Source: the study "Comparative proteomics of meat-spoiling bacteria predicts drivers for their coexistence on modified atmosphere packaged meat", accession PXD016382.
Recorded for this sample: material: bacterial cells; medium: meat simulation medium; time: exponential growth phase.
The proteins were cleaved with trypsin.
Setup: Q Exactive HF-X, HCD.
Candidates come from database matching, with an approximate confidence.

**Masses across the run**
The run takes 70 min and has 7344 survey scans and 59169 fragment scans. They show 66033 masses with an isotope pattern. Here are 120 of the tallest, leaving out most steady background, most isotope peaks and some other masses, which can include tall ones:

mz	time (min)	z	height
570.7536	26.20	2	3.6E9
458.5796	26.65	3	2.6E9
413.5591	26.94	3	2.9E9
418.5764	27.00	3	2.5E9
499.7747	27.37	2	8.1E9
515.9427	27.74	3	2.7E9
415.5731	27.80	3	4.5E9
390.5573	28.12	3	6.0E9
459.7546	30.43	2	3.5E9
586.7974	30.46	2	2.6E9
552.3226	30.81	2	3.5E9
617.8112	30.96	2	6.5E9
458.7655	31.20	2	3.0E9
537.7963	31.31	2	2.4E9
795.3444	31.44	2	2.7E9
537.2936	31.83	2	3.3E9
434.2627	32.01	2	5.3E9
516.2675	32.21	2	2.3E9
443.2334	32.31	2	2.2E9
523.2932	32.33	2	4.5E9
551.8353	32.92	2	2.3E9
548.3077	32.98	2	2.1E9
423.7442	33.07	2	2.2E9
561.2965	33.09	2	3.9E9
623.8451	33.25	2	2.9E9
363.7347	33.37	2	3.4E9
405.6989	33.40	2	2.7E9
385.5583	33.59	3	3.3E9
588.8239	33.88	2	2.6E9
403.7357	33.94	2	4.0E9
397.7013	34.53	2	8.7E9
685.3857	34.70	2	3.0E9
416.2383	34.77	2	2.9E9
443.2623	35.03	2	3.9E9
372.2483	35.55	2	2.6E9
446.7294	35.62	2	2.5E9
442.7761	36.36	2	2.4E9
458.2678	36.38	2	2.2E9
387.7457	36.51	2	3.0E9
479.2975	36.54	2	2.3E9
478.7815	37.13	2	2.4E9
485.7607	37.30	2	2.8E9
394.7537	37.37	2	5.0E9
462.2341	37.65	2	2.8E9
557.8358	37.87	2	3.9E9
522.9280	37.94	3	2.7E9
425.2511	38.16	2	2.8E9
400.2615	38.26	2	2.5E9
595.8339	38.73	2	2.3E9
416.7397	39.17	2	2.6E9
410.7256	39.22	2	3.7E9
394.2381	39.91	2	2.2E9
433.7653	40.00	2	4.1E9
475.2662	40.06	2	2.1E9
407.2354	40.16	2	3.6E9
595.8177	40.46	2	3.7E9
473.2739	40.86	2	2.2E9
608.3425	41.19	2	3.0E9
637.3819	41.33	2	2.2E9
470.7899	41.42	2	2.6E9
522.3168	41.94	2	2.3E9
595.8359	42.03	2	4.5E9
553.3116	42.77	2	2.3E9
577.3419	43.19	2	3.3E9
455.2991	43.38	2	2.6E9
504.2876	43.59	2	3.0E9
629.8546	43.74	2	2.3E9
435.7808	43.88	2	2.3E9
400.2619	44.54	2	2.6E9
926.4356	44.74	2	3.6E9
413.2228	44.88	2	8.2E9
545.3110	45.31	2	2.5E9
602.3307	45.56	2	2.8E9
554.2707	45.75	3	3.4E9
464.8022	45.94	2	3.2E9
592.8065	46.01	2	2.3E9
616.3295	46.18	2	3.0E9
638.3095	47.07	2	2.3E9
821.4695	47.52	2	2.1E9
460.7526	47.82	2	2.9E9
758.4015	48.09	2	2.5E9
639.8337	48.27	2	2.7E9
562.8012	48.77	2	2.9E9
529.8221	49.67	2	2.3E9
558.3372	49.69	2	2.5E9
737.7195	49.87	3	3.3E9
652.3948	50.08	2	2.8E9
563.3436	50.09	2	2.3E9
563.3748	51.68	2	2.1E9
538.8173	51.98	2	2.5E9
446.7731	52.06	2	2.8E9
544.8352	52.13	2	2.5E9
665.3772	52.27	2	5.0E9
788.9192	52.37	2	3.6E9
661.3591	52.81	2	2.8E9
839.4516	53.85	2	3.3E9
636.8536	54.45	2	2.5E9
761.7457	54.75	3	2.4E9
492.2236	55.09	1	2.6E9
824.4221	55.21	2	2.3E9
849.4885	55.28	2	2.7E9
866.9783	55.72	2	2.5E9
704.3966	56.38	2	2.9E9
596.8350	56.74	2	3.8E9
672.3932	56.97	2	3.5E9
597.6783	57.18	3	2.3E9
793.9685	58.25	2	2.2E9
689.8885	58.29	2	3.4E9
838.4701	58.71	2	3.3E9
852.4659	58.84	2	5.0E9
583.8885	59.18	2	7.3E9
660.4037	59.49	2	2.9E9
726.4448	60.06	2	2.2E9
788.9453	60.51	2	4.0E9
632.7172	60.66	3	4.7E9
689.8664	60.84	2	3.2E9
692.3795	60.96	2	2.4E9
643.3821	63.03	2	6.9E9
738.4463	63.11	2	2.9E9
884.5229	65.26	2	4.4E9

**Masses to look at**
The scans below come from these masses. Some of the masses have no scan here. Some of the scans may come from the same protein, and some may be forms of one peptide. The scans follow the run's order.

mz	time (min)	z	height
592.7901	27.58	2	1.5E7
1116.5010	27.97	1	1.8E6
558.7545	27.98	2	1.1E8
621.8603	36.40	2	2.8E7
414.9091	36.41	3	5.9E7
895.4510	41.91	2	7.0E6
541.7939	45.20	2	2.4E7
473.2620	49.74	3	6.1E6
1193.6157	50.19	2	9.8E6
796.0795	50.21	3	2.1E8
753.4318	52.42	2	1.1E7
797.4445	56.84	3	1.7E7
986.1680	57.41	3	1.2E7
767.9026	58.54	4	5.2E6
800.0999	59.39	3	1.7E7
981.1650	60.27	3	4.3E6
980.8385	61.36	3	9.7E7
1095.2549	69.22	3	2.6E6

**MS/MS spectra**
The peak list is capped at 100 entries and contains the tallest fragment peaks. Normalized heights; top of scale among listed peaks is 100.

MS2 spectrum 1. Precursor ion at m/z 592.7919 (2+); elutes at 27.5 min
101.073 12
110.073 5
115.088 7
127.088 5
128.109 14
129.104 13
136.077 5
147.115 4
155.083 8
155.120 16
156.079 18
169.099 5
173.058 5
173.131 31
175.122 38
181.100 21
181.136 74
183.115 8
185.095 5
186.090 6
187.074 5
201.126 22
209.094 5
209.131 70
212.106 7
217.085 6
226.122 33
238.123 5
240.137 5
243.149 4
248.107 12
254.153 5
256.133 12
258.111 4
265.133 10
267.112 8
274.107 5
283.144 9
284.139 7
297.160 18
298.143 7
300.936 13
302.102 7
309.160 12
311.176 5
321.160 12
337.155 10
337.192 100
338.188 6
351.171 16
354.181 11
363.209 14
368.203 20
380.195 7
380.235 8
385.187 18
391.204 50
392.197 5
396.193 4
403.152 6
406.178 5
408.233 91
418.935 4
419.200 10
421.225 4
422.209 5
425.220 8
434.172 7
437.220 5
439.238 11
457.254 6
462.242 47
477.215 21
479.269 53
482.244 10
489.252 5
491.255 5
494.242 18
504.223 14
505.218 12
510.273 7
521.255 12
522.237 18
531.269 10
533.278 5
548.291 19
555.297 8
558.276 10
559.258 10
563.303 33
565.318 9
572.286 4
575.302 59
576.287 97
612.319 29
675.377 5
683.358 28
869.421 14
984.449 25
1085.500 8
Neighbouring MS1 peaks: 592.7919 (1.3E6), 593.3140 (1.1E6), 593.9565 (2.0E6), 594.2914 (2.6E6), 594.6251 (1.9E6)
Assigned peaks: y1 at 156.079; y2 at 284.139; y3 at 385.187; y5 at 555.297; y6 at 612.319; y7 at 683.358; y9 at 869.421; y10 at 984.449; y11 at 1085.500; b2 at 201.126; y2-NH3 at 267.112; b2-H2O at 183.115; b3-H2O at 298.143; a2 at 173.131; immonium Q at 101.073; immonium H at 110.073
ID: VTDGEAGGITQH
Reliability: 90%
Protein: Translation initiation factor IF-2 (infB, A0A1D2K5S3)

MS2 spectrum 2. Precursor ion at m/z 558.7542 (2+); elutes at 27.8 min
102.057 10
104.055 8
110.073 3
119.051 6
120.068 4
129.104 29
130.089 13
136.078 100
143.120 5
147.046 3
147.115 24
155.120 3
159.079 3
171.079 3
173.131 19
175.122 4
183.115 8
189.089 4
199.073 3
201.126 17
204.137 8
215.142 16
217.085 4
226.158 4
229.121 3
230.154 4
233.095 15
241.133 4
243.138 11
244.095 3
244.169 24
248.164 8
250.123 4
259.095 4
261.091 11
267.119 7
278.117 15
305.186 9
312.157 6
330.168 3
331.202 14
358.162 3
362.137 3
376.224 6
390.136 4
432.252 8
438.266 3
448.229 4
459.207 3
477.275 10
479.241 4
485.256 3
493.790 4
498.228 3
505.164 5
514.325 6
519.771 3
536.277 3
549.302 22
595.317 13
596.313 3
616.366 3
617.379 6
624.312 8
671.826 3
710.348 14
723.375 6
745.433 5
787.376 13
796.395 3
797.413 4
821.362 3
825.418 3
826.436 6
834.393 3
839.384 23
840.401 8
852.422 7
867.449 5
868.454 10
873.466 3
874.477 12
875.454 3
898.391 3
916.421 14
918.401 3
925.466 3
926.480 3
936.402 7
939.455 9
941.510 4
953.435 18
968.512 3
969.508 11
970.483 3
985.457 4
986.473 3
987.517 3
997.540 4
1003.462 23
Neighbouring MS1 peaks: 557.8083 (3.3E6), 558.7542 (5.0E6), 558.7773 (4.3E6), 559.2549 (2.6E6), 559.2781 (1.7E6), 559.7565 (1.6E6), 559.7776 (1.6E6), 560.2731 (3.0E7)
Assigned peaks: y1 at 147.115; y2 at 244.169; y3 at 331.202; y4 at 432.252; y5 at 595.317; y6 at 710.348; y7 at 839.384; y8 at 953.435; b2 at 278.117; y1-H2O at 129.104; y1-NH3 at 130.089; y2-H2O at 226.158; y8-NH3 at 936.402; b2-NH3 at 261.091; b3-NH3 at 390.136; b4-NH3 at 505.164; a2 at 250.123; immonium E at 102.057; immonium Y at 136.078
ID: YNEDYTSPK
Reliability: 99%
Protein: NAD-dependent malic enzyme (Conversion of malate into pyruvate) (maeC, A0A2X0QBC8)
Likely co-fragmented peptide: LSEYM(+15.99)TATGK, 2+, precursor 558.77. Ions: b2 at 201.126; y2 at 204.137; y3 at 305.186; b3 at 330.168; y4 at 376.224; y5 at 477.275; y6 at 624.312; y7 at 787.376; y8 at 916.421

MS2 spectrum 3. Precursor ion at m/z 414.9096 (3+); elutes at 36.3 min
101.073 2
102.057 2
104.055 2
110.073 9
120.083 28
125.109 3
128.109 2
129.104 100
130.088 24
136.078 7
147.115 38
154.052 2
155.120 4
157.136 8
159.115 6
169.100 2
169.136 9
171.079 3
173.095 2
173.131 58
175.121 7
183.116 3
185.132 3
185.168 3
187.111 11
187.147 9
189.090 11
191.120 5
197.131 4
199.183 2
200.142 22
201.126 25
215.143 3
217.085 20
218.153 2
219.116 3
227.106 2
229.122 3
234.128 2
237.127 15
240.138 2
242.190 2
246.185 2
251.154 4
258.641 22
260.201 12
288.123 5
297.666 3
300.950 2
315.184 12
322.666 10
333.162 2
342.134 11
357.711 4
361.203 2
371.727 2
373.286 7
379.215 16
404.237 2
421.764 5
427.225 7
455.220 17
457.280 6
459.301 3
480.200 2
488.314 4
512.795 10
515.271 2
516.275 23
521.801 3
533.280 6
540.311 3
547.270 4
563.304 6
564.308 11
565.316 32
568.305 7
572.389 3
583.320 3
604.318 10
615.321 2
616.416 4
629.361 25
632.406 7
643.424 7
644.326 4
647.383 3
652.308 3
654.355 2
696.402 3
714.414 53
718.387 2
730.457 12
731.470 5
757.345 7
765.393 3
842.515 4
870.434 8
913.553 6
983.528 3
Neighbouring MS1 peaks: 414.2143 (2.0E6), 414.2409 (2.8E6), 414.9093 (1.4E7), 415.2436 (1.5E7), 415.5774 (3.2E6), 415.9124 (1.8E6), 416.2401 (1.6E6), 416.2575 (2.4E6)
Assigned peaks: y1 at 147.115; y2 at 260.201; y3 at 373.286; y3 2+ at 187.147; y4 at 488.314; y6 at 714.414; y6 2+ at 357.711; y7 at 842.515; y7 2+ at 421.764; y8 at 913.553; y8 2+ at 457.280; y9 2+ at 521.801; y10 2+ at 565.316; b2 at 201.126; b8 at 870.434; b9 at 983.528; y1-H2O at 129.104; y1-NH3 at 130.088; y2-H2O at 242.190; y6-H2O at 696.402; y9-H2O 2+ at 512.795; b2-H2O at 183.116; a2 at 173.131; internal-SEA at 288.123; internal-PED at 342.134; internal-PEDI at 455.220; internal-PEDII at 568.305; immonium E at 102.057
ID: LSEAKPEDIIK
Reliability: 99%
Protein: NAD-dependent malic enzyme (Conversion of malate into pyruvate) (maeC, A0A2X0QBC8)
Likely co-fragmented peptide: VSALAAGIK, 2+, precursor 415.27. Ions: b2 at 187.111; y5 at 459.301; y6 at 572.389; y7 at 643.424; y8 at 730.457

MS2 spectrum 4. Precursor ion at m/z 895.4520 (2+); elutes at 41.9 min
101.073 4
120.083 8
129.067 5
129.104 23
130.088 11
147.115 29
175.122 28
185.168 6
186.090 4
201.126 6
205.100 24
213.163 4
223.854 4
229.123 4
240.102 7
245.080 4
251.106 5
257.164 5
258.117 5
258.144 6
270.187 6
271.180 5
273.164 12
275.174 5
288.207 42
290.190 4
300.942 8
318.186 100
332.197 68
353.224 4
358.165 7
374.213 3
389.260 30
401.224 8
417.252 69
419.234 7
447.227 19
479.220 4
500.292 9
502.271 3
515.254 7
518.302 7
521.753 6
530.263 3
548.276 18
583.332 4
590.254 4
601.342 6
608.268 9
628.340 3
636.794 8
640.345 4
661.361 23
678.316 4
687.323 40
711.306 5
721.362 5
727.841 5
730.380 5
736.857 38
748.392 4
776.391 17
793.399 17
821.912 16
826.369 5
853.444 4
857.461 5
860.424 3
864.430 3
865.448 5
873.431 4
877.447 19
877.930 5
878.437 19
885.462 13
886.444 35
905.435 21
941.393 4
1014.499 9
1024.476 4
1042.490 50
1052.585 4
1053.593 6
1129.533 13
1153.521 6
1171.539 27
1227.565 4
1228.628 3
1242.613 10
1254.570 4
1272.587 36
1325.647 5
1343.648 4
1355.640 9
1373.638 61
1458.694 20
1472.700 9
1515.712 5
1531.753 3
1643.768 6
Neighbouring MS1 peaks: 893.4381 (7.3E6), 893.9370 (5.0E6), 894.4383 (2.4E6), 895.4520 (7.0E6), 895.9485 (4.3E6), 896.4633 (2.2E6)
Assigned peaks: y1 at 147.115; y2 at 275.174; y3 at 332.197; y4 at 447.227; y5 at 548.276; y6 at 661.361; y7 at 776.391; y8 at 905.435; y9 at 1042.490; y9 2+ at 521.753; y10 at 1171.539; y11 at 1272.587; y11 2+ at 636.794; y12 at 1373.638; y12 2+ at 687.323; y13 at 1472.700; y13 2+ at 736.857; y14 2+ at 793.399; y15 2+ at 821.912; b2 at 205.100; b3 at 318.186; b4 at 417.252; b5 at 518.302; b7 at 748.392; b8 at 885.462; b9 at 1014.499; b10 at 1129.533; b11 at 1242.613; b13 at 1458.694; b14 at 1515.712; b15 at 1643.768; y1-H2O at 129.104; y1-NH3 at 130.088; y2-H2O at 257.164; y2-NH3 at 258.144; y5-H2O at 530.263; y9-H2O at 1024.476; y10-H2O at 1153.521; y11-H2O at 1254.570; y12-H2O at 1355.640; y12-H2O 2+ at 678.316; b5-H2O at 500.292; b6-H2O at 601.342; b7-H2O at 730.380; b12-H2O at 1325.647; a3 at 290.190; a4 at 389.260; a8 at 857.461; p-H2O 2+ at 886.444; internal-LV-CO at 185.168; internal-GQ at 186.090; internal-VT at 201.126; internal-LV at 213.163; internal-DL at 229.123; internal-ED at 245.080; internal-GLV at 270.187; internal-EDL at 358.165; immonium Q at 101.073; immonium F at 120.083
ID: FGLVTTEHEDLTDGQK
Reliability: 90%
Protein: NAD-dependent malic enzyme (Conversion of malate into pyruvate) (maeC, A0A2X0QBC8)

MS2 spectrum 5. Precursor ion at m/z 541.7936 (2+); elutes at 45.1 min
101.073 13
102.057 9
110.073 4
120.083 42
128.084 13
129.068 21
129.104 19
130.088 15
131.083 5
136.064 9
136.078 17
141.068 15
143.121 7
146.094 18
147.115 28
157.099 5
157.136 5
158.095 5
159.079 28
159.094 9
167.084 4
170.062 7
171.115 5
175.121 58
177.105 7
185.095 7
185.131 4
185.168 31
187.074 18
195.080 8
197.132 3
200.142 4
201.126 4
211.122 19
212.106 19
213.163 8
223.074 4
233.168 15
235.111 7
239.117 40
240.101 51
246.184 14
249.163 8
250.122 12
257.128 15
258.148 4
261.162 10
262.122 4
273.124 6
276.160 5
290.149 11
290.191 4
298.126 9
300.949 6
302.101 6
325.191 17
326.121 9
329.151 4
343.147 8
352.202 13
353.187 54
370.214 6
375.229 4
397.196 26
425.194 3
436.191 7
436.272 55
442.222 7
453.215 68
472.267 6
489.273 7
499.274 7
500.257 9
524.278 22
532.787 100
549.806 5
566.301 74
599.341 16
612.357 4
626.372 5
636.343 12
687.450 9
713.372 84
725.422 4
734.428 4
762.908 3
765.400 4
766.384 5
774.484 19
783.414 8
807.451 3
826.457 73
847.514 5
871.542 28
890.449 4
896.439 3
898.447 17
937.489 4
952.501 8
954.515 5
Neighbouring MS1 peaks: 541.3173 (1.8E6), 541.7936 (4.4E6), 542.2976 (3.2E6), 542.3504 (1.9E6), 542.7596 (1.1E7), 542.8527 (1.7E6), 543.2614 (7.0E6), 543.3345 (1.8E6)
Assigned peaks: y1 at 175.121; y2 at 290.149; y3 at 453.215; y4 at 566.301; y5 at 713.372; y6 at 826.457; y7 at 954.515; b2 at 257.128; b3 at 370.214; y1-NH3 at 158.095; y2-NH3 at 273.124; y3-NH3 at 436.191; y7-NH3 at 937.489; b2-H2O at 239.117; b2-NH3 at 240.101; b3-H2O at 352.202; b3-NH3 at 353.187; b4-H2O at 499.274; b4-NH3 at 500.257; b5-H2O at 612.357; b7-H2O at 890.449; a1 at 101.073; p-H2O 2+ at 532.787; internal-LF-CO at 233.168; internal-LF at 261.162; immonium F at 120.083; immonium Y at 136.078
ID: QQLFIYDR
Reliability: 99%
Protein: NAD-dependent malic enzyme (Conversion of malate into pyruvate) (maeC, A0A2X0QBC8)
Likely co-fragmented peptide: GEDFFNVEK, 2+, precursor 542.76. Ions: y1 at 147.115; b2 at 187.074; y2 at 276.160; b3 at 302.101; y3 at 375.229; y4 at 489.273; y5 at 636.343; y6 at 783.414; y7 at 898.447

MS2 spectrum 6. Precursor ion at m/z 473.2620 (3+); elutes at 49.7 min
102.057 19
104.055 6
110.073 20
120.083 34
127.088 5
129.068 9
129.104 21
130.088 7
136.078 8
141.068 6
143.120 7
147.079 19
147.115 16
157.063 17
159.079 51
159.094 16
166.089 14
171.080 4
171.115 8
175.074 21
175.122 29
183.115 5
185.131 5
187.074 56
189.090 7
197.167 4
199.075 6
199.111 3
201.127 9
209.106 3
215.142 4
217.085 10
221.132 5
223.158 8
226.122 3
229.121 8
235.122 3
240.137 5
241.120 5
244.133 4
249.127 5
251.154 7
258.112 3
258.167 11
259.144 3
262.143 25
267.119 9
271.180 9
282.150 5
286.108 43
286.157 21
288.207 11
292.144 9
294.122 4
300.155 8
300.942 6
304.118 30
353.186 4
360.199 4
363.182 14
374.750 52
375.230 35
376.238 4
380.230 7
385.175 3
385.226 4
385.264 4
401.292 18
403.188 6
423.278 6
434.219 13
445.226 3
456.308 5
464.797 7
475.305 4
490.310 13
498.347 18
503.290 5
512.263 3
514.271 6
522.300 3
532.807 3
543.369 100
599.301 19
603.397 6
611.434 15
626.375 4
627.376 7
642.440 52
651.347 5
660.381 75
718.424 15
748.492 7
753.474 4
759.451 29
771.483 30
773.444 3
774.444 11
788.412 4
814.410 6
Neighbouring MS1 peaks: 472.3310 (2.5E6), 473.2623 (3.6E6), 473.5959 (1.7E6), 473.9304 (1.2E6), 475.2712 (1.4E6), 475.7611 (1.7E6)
Assigned peaks: y1 at 166.089; y4 at 445.226; y6 at 599.301; y6 2+ at 300.155; b4 at 490.310; b5 at 603.397; b6 at 718.424; immonium H at 110.073; immonium F at 120.083
ID: KITFLDTPGHAAF
Reliability: 60%
Protein: Translation initiation factor IF-2 (infB, A0A1D2K5S3), if the peptide is right

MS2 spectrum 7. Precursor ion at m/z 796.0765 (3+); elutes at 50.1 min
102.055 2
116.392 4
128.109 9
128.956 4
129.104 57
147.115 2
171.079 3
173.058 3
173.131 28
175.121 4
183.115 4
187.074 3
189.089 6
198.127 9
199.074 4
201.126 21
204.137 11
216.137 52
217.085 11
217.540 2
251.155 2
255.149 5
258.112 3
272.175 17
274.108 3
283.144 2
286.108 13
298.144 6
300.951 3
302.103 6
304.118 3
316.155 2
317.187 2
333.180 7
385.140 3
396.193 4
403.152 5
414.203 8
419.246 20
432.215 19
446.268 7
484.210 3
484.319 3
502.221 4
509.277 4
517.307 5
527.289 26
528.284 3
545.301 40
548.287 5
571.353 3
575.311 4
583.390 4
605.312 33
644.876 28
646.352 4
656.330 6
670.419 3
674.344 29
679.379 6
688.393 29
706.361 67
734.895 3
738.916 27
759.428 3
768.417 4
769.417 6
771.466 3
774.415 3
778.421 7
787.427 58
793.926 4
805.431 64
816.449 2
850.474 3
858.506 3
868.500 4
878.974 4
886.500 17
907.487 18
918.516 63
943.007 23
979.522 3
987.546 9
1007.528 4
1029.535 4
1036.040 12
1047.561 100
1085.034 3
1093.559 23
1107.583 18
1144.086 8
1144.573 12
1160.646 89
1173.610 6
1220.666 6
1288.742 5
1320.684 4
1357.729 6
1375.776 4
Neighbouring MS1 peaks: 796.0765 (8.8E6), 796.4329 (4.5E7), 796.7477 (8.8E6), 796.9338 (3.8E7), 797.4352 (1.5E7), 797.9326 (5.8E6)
Assigned peaks: y1 at 147.115; y2 at 204.137; y3 at 333.180; y4 at 446.268; y5 at 575.311; y6 at 688.393; y8 at 979.522; y10 at 1107.583; y11 at 1220.666; y12 at 1357.729; y14 2+ at 793.926; y15 2+ at 850.474; y16 2+ at 878.974; y17 2+ at 907.487; y18 2+ at 943.007; y19 2+ at 1007.528; y20 2+ at 1036.040; y21 2+ at 1093.559; y22 2+ at 1144.086; b2 at 201.126; b3 at 316.155; b5 at 502.221; y1-H2O at 129.104; y21-NH3 2+ at 1085.034; b2-H2O at 183.115; b3-H2O at 298.144; b5-H2O at 484.210; a2 at 173.131
ID: VTDGEAGGITQHIGAYQLELEGK
Reliability: 99%
Protein: Translation initiation factor IF-2 (infB, A0A1D2K5S3)
Likely co-fragmented peptide: DTSKLELVTGEFPR, 2+, precursor 796.43. Ions: y1 at 175.121; b2 at 217.085; y2 at 272.175; b3 at 304.118; y3 at 419.246; b4 at 432.215; b5 at 545.301; y4 at 548.287; y5 at 605.312; b6 at 674.344; y6 at 706.361; b7 at 787.427; y7 at 805.431; b8 at 886.500; y8 at 918.516; b9 at 987.546; y9 at 1047.561; y10 at 1160.646; b11 at 1173.610; y11 at 1288.742; b12 at 1320.684; y12 at 1375.776

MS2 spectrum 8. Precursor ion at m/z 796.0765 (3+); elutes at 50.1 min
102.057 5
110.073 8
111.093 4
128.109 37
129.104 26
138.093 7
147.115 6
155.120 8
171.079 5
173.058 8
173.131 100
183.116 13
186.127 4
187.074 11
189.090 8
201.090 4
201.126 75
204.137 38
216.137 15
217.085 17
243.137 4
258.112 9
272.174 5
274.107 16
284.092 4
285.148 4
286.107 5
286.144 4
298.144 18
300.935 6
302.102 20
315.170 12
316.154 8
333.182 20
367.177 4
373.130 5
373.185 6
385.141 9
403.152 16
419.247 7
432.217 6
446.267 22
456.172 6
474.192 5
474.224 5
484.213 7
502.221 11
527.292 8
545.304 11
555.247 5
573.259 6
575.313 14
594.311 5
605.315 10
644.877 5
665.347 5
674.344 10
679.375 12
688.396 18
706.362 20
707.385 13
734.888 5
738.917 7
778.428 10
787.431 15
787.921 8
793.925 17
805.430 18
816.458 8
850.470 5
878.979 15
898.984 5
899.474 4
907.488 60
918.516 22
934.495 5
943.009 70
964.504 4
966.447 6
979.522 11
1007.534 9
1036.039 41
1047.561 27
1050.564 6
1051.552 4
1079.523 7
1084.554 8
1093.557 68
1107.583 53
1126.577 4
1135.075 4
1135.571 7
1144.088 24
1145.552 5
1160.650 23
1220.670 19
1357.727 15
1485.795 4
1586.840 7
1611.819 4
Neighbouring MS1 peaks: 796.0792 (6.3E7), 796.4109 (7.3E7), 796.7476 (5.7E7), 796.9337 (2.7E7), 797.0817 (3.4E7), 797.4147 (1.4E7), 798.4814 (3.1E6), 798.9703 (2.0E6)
Same precursor as scan 7 and at about the same time. The peaks in common include that scan's y15 2+, y16 2+, y17 2+, y18 2+, y19 2+, y20 2+, y21 2+ and y22 2+.
Assigned peaks: y1 at 147.115; y2 at 204.137; y3 at 333.182; y4 at 446.267; y5 at 575.313; y6 at 688.396; y7 at 816.458; y8 at 979.522; y9 at 1050.564; y10 at 1107.583; y11 at 1220.670; y12 at 1357.727; y12 2+ at 679.375; y13 at 1485.795; y14 at 1586.840; y14 2+ at 793.925; y15 2+ at 850.470; y16 2+ at 878.979; y17 2+ at 907.488; y18 2+ at 943.009; y19 2+ at 1007.534; y20 2+ at 1036.039; y21 2+ at 1093.557; y22 2+ at 1144.088; b2 at 201.126; b3 at 316.154; b5 at 502.221; b6 at 573.259; y1-H2O at 129.104; y2-H2O at 186.127; y3-H2O at 315.170; y13-NH3 2+ at 734.888; y17-NH3 2+ at 898.984; y18-NH3 2+ at 934.495; y21-H2O 2+ at 1084.554; y22-H2O 2+ at 1135.075; y22-NH3 2+ at 1135.571; b2-H2O at 183.116; b3-H2O at 298.144; b5-H2O at 484.213; b6-H2O at 555.247; a2 at 173.131; a5 at 474.224; internal-DG at 173.058; internal-GE at 187.074; internal-EA at 201.090; internal-LE at 243.137; internal-GEA at 258.112; internal-TDG at 274.107; internal-DGE-H2O at 284.092; internal-DGE at 302.102; internal-TQH at 367.177; internal-TDGE at 403.152; immonium E at 102.057; immonium H at 110.073
ID: VTDGEAGGITQHIGAYQLELEGK
Reliability: 99%
Protein: Translation initiation factor IF-2 (infB, A0A1D2K5S3)
Likely co-fragmented peptide: DTSKLELVTGEFPR, 2+, precursor 796.43. Ions: b2 at 217.085; y2 at 272.174; y3 at 419.247; b4 at 432.217; b5 at 545.304; y5 at 605.315; b6 at 674.344; y6 at 706.362; b7 at 787.431; y7 at 805.430; y8 at 918.516; y9 at 1047.561; y10 at 1160.650

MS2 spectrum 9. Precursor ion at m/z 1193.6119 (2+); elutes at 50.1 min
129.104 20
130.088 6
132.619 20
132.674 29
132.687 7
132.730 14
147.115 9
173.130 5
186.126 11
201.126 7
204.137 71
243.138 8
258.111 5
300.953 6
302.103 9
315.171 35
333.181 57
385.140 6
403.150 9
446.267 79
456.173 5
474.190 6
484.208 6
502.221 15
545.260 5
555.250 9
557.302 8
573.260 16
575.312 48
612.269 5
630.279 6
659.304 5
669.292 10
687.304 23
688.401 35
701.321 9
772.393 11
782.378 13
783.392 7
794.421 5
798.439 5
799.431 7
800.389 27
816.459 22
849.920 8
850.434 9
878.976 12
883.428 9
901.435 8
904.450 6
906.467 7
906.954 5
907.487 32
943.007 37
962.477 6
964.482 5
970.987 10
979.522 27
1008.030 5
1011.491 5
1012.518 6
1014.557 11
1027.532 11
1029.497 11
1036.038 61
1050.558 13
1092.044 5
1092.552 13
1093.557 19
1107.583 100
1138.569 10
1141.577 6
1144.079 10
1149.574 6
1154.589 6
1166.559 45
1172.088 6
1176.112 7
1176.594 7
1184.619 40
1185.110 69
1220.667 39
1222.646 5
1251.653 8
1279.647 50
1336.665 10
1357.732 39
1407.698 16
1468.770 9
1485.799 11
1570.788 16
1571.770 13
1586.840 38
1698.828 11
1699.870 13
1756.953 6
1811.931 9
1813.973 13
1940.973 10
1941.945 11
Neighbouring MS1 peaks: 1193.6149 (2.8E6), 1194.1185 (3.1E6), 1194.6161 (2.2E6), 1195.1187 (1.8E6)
Same neutral mass as scan 7, in a different charge state and at about the same time. Recurring here: that scan's y11, y12, y16 2+, y17 2+, y18 2+, y20 2+, y21 2+ and y22 2+.
Assigned peaks: y1 at 147.115; y2 at 204.137; y3 at 333.181; y4 at 446.267; y5 at 575.312; y6 at 688.401; y7 at 816.459; y8 at 979.522; y9 at 1050.558; y10 at 1107.583; y11 at 1220.667; y12 at 1357.732; y13 at 1485.799; y14 at 1586.840; y16 at 1756.953; y16 2+ at 878.976; y17 at 1813.973; y17 2+ at 907.487; y18 2+ at 943.007; y20 2+ at 1036.038; y21 2+ at 1093.557; y22 2+ at 1144.079; b2 at 201.126; b5 at 502.221; b6 at 573.260; b7 at 630.279; b8 at 687.304; b9 at 800.389; b10 at 901.435; b11 at 1029.497; b12 at 1166.559; b13 at 1279.647; b14 at 1336.665; b15 at 1407.698; b16 at 1570.788; b17 at 1698.828; b17 2+ at 849.920; b18 at 1811.931; b18 2+ at 906.467; b19 at 1940.973; b19 2+ at 970.987; b20 2+ at 1027.532; b21 2+ at 1092.044; y1-H2O at 129.104; y1-NH3 at 130.088; y2-H2O at 186.126; y3-H2O at 315.171; y5-H2O at 557.302; y7-H2O at 798.439; y7-NH3 at 799.431; y13-NH3 at 1468.770; b5-H2O at 484.208; b6-H2O at 555.250; b7-H2O at 612.269; b8-H2O at 669.292; b9-H2O at 782.378; b10-H2O at 883.428; b11-H2O at 1011.491; b19-NH3 2+ at 962.477; a2 at 173.130; a6 at 545.260; a8 at 659.304; a9 at 772.393; a12 at 1138.569; a13 at 1251.653; p-H2O 2+ at 1184.619; p-NH3 2+ at 1185.110; internal-LE at 243.138; internal-GEA at 258.111; internal-DGE at 302.103; internal-TDGE at 403.150; b21 2+ 13C at 1092.552
ID: VTDGEAGGITQHIGAYQLELEGK
Reliability: 99%
Protein: Translation initiation factor IF-2 (infB, A0A1D2K5S3)

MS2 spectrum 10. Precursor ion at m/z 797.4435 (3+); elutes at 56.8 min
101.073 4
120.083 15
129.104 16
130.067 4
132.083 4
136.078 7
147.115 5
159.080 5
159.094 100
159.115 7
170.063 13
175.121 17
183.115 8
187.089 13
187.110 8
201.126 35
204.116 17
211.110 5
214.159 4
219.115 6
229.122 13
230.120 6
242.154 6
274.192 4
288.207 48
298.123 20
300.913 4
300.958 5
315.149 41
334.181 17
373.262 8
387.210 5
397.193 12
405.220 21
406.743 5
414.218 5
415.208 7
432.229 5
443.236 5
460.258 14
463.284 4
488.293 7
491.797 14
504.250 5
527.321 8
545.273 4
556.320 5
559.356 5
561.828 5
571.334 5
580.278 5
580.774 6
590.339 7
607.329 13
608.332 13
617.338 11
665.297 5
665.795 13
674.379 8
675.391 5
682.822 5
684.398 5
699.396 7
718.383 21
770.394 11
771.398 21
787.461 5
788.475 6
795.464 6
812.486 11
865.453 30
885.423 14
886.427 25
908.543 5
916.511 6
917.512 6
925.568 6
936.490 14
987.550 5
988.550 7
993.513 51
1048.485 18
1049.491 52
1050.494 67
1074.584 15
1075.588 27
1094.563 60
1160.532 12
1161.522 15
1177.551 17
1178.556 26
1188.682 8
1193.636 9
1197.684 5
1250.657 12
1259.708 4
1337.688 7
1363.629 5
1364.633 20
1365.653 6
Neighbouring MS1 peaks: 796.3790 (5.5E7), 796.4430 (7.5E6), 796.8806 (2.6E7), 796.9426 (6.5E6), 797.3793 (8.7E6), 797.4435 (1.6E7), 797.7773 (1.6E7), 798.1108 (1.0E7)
Assigned peaks: y1 at 175.121; y2 at 274.192; y3 at 373.262; y4 at 488.293; y5 at 617.338; y6 at 718.383; y7 at 865.453; y8 at 936.490; y9 at 993.513; y10 at 1094.563; y11 at 1193.636; y12 at 1250.657; y13 at 1337.688; b2 at 242.154; b6 at 699.396; b7 at 812.486; b7 2+ at 406.743; b8 at 925.568; b8 2+ at 463.284; b9 2+ at 491.797; b10 2+ at 527.321; b12 at 1197.684; b8-NH3 at 908.543; b11-H2O 2+ at 561.828; b12-H2O 2+ at 590.339; a1 at 101.073; a2 at 214.159; internal-PTML at 443.236; internal-PTMLI at 556.320; immonium F at 120.083
ID: QLKPTMLIGASGVTGAFTEDVVR
Reliability: 99%
Protein: NAD-dependent malic enzyme (Conversion of malate into pyruvate) (maeC, A0A2X0QBC8)
Likely co-fragmented peptide: EVWQYDYFGDLR, 2+, precursor 795.88. Ions: b2 at 229.122; y2 at 288.207; y4 at 460.258; y5 at 607.329; y6 at 770.394; y7 at 885.423; y8 at 1048.485

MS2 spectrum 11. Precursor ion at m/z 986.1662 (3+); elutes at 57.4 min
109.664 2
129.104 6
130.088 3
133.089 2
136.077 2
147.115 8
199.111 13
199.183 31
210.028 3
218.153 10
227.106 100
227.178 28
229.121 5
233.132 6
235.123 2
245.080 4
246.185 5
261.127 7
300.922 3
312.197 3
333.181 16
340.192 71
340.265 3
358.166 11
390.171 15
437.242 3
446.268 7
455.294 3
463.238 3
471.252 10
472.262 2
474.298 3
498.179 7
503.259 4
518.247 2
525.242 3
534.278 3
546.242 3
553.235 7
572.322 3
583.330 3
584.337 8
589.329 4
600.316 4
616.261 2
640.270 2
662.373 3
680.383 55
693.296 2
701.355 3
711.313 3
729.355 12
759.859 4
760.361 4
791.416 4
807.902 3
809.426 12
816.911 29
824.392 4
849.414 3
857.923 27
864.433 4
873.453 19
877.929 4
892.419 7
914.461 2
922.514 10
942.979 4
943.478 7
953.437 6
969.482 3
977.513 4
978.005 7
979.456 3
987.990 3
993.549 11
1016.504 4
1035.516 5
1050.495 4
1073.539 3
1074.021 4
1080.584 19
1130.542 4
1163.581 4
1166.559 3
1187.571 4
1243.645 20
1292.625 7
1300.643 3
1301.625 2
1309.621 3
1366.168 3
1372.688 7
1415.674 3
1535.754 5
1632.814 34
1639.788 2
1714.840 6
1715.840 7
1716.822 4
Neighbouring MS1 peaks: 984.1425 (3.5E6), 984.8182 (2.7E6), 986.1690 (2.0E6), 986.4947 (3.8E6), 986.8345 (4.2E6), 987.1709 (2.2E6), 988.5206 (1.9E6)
Assigned peaks: y1 at 147.115; y2 at 246.185; y4 at 474.298; y5 at 589.329; y9 at 1035.516; y10 at 1166.559; y13 2+ at 759.859; y15 at 1714.840; y15 2+ at 857.923; y16 2+ at 914.461; y17 2+ at 942.979; y18 2+ at 1016.504; y20 2+ at 1130.542; b2 at 227.178; b3 at 340.265; b4 at 455.294; b5 at 584.337; y1-H2O at 129.104; y1-NH3 at 130.088; y15-NH3 2+ at 849.414; a2 at 199.183; y13 2+ 13C at 760.361; y17 2+ 13C at 943.478; y15 13C at 1715.840
ID: LIIDELNNM(+15.99)GIPVTNHMSMLDDEVVK
Reliability: 99%
Protein: Translation initiation factor IF-2 (infB, A0A1D2K5S3)

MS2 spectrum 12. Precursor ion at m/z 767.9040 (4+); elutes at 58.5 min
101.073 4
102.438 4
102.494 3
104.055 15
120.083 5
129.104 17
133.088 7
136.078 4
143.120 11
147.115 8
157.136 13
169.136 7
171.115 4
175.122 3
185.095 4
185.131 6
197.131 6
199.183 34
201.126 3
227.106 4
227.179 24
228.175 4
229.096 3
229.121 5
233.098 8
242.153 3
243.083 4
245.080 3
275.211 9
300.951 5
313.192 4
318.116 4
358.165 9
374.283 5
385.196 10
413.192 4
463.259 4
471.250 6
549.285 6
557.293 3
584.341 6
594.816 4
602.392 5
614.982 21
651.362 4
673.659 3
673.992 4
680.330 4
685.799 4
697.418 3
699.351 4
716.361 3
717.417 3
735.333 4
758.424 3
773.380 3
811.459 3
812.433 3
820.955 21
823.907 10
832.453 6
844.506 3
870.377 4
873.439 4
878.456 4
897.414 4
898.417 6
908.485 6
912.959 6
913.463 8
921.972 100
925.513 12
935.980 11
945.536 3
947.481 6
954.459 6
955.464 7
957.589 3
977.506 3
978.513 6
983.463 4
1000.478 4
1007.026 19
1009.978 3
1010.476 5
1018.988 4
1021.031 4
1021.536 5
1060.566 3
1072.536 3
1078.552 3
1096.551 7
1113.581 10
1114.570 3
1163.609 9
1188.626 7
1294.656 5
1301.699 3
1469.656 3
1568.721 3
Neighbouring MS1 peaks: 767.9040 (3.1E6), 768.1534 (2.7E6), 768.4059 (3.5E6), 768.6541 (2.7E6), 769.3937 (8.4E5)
Compared with scan 11, this peptide measures about 112.11 Da heavier. The peaks in common include scan 11's b2, b5 and y1. Moved by the same mass, divided by the ion's charge: that scan's y18 2+ to 1072.536 (y19 2+ here).
Assigned peaks: y1 at 147.115; y2 at 275.211; y3 at 374.283; y5 at 602.392; y6 at 717.417; y7 at 832.453; y8 at 945.536; y10 at 1163.609; y11 at 1294.656; y12 2+ at 716.361; y13 2+ at 773.380; y14 2+ at 823.907; y15 2+ at 873.439; y16 2+ at 921.972; y16 3+ at 614.982; y17 2+ at 978.513; y18 2+ at 1007.026; y19 2+ at 1072.536; b2 at 227.179; b5 at 584.341; b6 at 697.418; b7 at 811.459; b8 at 925.513; b10 at 1113.581; y1-H2O at 129.104; y16-H2O 2+ at 912.959; y16-NH3 2+ at 913.463; b8-NH3 at 908.485; b10-NH3 at 1096.551; a2 at 199.183; internal-GI-CO at 143.120; internal-PV-CO at 169.136; internal-GI at 171.115; internal-PV at 197.131; internal-VT at 201.126; internal-VK at 228.175; internal-NN at 229.096; internal-ID at 229.121; internal-DE at 245.080; internal-IDE at 358.165; internal-IIDE at 471.250; internal-PVTNH at 549.285; internal-PVTNHM at 680.330; immonium M at 104.055
ID: LIIDELNNMGIPVTNHMSMLDDEVVKK
Reliability: 99%
Protein: Translation initiation factor IF-2 (infB, A0A1D2K5S3)

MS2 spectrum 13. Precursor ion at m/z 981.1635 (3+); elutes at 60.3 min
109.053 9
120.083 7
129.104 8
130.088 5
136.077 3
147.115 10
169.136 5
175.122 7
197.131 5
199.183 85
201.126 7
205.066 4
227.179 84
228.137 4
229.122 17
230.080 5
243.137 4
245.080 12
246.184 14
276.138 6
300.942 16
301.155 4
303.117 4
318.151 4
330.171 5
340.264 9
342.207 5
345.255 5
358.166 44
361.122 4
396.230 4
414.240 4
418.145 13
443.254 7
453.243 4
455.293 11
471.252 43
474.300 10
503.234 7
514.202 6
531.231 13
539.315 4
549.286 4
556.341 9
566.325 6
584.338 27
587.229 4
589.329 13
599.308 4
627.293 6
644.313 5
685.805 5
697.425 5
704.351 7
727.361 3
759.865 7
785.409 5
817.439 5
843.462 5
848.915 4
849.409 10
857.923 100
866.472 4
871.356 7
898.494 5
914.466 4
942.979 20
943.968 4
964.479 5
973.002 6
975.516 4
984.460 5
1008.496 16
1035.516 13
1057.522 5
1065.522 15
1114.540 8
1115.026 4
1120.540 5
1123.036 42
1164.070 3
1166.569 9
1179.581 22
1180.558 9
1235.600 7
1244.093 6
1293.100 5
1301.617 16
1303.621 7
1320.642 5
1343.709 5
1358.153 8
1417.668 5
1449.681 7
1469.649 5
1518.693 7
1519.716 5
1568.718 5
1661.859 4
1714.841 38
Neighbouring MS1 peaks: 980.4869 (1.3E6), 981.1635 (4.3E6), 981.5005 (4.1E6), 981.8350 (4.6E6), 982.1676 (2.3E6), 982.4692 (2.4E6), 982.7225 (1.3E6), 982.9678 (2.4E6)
Relative to scan 11, the neutral mass is about 15.01 Da lighter. The peaks in common include scan 11's y5, y9, y10, y13 2+, y15, y15 2+, y16 2+ and y17 2+. Shifted by that mass, divided by the ion's charge: scan 11's y20 2+ to 1123.036.
Assigned peaks: y1 at 147.115; y2 at 246.184; y3 at 345.255; y4 at 474.300; y5 at 589.329; y6 at 704.351; y7 at 817.439; y9 at 1035.516; y10 at 1166.569; y11 at 1303.621; y12 at 1417.668; y13 2+ at 759.865; y15 at 1714.841; y15 2+ at 857.923; y16 2+ at 914.466; y17 2+ at 942.979; y18 2+ at 1008.496; y19 2+ at 1065.522; y20 2+ at 1123.036; y21 2+ at 1179.581; y22 2+ at 1244.093; y23 2+ at 1301.617; y24 2+ at 1358.153; b2 at 227.179; b3 at 340.264; b4 at 455.293; b5 at 584.338; b6 at 697.425; y1-H2O at 129.104; y1-NH3 at 130.088; y15-H2O 2+ at 848.915; y15-NH3 2+ at 849.409; y22-NH3 2+ at 1235.600; y23-NH3 2+ at 1293.100; b5-H2O at 566.325; a2 at 199.183; a5 at 556.341; internal-PV-CO at 169.136; internal-PV at 197.131; internal-VT at 201.126; internal-ID at 229.122; internal-N(+0.98)N at 230.080; internal-EL at 243.137; internal-DE at 245.080; internal-NMG at 303.117; internal-IID at 342.207; internal-IDE at 358.166; internal-N(+0.98)NM at 361.122; internal-N(+0.98)NMG at 418.145; internal-IIDE at 471.252; internal-PVTNH at 549.286
ID: LIIDELN(+0.98)NMGIPVTNHMSMLDDEVVK
Reliability: 95%
Competing matches: LIIDELNN(+0.98)MGIPVTNHMSMLDDEVVK (confidence 5%)
Protein: Translation initiation factor IF-2 (infB, A0A1D2K5S3)

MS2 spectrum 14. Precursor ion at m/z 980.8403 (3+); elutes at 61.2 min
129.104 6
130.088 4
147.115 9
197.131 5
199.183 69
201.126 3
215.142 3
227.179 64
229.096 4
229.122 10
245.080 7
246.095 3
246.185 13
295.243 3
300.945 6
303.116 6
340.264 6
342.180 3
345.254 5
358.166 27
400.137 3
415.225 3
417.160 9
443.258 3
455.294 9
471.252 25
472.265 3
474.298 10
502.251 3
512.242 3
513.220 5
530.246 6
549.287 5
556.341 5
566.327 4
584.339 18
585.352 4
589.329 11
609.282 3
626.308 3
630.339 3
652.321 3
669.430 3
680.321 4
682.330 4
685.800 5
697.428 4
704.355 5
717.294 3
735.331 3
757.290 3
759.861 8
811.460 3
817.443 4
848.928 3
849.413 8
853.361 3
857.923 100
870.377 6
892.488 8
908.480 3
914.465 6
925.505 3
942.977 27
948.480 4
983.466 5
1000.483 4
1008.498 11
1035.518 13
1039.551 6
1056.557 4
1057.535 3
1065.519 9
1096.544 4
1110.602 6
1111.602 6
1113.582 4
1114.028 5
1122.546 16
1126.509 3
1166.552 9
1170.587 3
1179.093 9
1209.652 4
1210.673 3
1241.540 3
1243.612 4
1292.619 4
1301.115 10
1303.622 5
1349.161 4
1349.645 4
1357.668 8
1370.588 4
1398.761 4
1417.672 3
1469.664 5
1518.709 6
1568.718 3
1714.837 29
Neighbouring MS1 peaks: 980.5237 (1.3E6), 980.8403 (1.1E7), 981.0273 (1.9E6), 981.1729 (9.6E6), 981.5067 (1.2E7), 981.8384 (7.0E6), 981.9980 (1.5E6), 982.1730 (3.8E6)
Compared with scan 13, this peptide measures about 0.97 Da lighter. Recurring here: scan 13's y12, y13 2+, y15, y15 2+, y16 2+, y17 2+, y18 2+ and y19 2+. Shifted by that mass, divided by the ion's charge: scan 13's y20 2+ to 1122.546, y21 2+ to 1179.093, y22 2+ to 1243.612, y23 2+ to 1301.115, y24 2+ to 1357.668.
Assigned peaks: y1 at 147.115; y2 at 246.185; y3 at 345.254; y4 at 474.298; y5 at 589.329; y6 at 704.355; y7 at 817.443; y8 at 948.480; y9 at 1035.518; y10 at 1166.552; y11 at 1303.622; y11 2+ at 652.321; y12 at 1417.672; y13 at 1518.709; y13 2+ at 759.861; y15 at 1714.837; y15 2+ at 857.923; y16 2+ at 914.465; y17 2+ at 942.977; y18 2+ at 1008.498; y19 2+ at 1065.519; y20 2+ at 1122.546; y21 2+ at 1179.093; y22 2+ at 1243.612; y23 2+ at 1301.115; y24 2+ at 1357.668; b2 at 227.179; b3 at 340.264; b4 at 455.294; b5 at 584.339; b6 at 697.428; b7 at 811.460; b8 at 925.505; b9 at 1056.557; b10 at 1113.582; y1-H2O at 129.104; y1-NH3 at 130.088; y15-H2O 2+ at 848.928; y15-NH3 2+ at 849.413; y20-NH3 2+ at 1114.028; y21-NH3 2+ at 1170.587; y23-NH3 2+ at 1292.619; y24-NH3 2+ at 1349.161; b5-H2O at 566.327; b8-NH3 at 908.480; b10-NH3 at 1096.544; b11-NH3 at 1209.652; a2 at 199.183; a5 at 556.341; a6 at 669.430; internal-PV at 197.131; internal-VT at 201.126; internal-NN at 229.096; internal-ID at 229.122; internal-DE at 245.080; internal-NM at 246.095; internal-NMG at 303.116; internal-LNN at 342.180; internal-IDE at 358.166; internal-NNMG at 417.160; internal-IIDE at 471.252; internal-PVTNH at 549.287
ID: LIIDELNNMGIPVTNHMSMLDDEVVK
Reliability: 99%
Protein: Translation initiation factor IF-2 (infB, A0A1D2K5S3)

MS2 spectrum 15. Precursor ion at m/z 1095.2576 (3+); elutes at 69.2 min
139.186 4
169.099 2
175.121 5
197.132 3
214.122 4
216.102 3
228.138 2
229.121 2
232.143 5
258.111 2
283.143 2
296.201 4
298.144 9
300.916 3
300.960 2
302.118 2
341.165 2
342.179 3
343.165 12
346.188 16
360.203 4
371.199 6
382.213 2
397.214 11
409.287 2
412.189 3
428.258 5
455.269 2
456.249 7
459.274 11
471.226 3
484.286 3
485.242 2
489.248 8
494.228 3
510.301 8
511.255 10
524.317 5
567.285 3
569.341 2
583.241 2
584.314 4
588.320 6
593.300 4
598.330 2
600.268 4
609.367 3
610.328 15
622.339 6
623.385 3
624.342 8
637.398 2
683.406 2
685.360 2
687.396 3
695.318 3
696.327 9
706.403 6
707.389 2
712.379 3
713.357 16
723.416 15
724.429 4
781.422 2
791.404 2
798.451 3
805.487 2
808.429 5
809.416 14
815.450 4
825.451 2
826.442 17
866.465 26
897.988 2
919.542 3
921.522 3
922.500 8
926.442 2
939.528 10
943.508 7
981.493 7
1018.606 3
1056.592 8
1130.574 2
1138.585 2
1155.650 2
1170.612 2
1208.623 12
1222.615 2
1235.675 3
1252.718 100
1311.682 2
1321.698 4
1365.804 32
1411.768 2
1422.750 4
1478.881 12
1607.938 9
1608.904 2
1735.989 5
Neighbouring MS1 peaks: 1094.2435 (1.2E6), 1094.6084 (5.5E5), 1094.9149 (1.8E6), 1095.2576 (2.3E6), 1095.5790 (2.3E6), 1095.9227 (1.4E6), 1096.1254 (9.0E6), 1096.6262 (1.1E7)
Assigned peaks: y1 at 175.121; y3 at 346.188; y4 at 459.274; y5 at 622.339; y7 at 866.465; y8 at 981.493; y10 at 1208.623; y11 at 1321.698; y12 at 1422.750; b2 at 214.122; b4 at 382.213; b5 at 511.255; b6 at 610.328; b7 at 723.416; b9 at 919.542; b10 at 1018.606; b5-NH3 at 494.228; b6-NH3 at 593.300; internal-NPA at 283.143; internal-PVV at 296.201; internal-PAE at 298.144; internal-IND at 343.165; internal-PAEV at 397.214; internal-VLPV at 409.287; internal-NPAE at 412.189; internal-LIND at 456.249; internal-PAEVL at 510.301; internal-PVVLD at 524.317; internal-PVVLDV at 623.385
ID: VNPAEVLPVVLDVGTNNETLINDPFYLGNR picked at isotope +1
Reliability: 95%
Protein: NAD-dependent malic enzyme (Conversion of malate into pyruvate) (maeC, A0A2X0QBC8)

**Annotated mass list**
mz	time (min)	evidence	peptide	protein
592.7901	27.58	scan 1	VTDGEAGGITQH	infB
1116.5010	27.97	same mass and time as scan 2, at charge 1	YNEDYTSPK	maeC
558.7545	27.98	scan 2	YNEDYTSPK	maeC
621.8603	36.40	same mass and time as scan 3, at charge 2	LSEAKPEDIIK	maeC
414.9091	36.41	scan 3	LSEAKPEDIIK	maeC
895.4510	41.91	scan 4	FGLVTTEHEDLTDGQK	maeC
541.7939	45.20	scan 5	QQLFIYDR	maeC
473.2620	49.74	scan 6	KITFLDTPGHAAF (uncertain)	infB, if the peptide is right
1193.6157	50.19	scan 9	VTDGEAGGITQHIGAYQLELEGK	infB
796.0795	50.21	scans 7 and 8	VTDGEAGGITQHIGAYQLELEGK	infB
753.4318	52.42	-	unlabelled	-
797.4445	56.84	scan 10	QLKPTMLIGASGVTGAFTEDVVR	maeC
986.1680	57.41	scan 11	LIIDELNNM(+15.99)GIPVTNHMSMLDDEVVK	infB
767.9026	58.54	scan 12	LIIDELNNMGIPVTNHMSMLDDEVVKK	infB
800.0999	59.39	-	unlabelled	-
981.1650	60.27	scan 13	LIIDELN(+0.98)NMGIPVTNHMSMLDDEVVK (site uncertain)	infB
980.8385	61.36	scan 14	LIIDELNNMGIPVTNHMSMLDDEVVK	infB
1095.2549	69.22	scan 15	VNPAEVLPVVLDVGTNNETLINDPFYLGNR picked at isotope +1	maeC

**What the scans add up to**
- Scans 1, 7, 8, 9, 11, 12, 13 and 14: 4 peptides of Translation initiation factor IF-2 (infB, A0A1D2K5S3). These scans cover residues 19-45 and 302-324 of its 777 residues. Scan 6 may belong here too.
- Scans 2, 3, 4, 5, 10 and 15: 6 peptides of NAD-dependent malic enzyme (Conversion of malate into pyruvate) (maeC, A0A2X0QBC8). These scans cover residues 101-109, 175-204, 321-344, 367-389 and 409-419 of its 543 residues.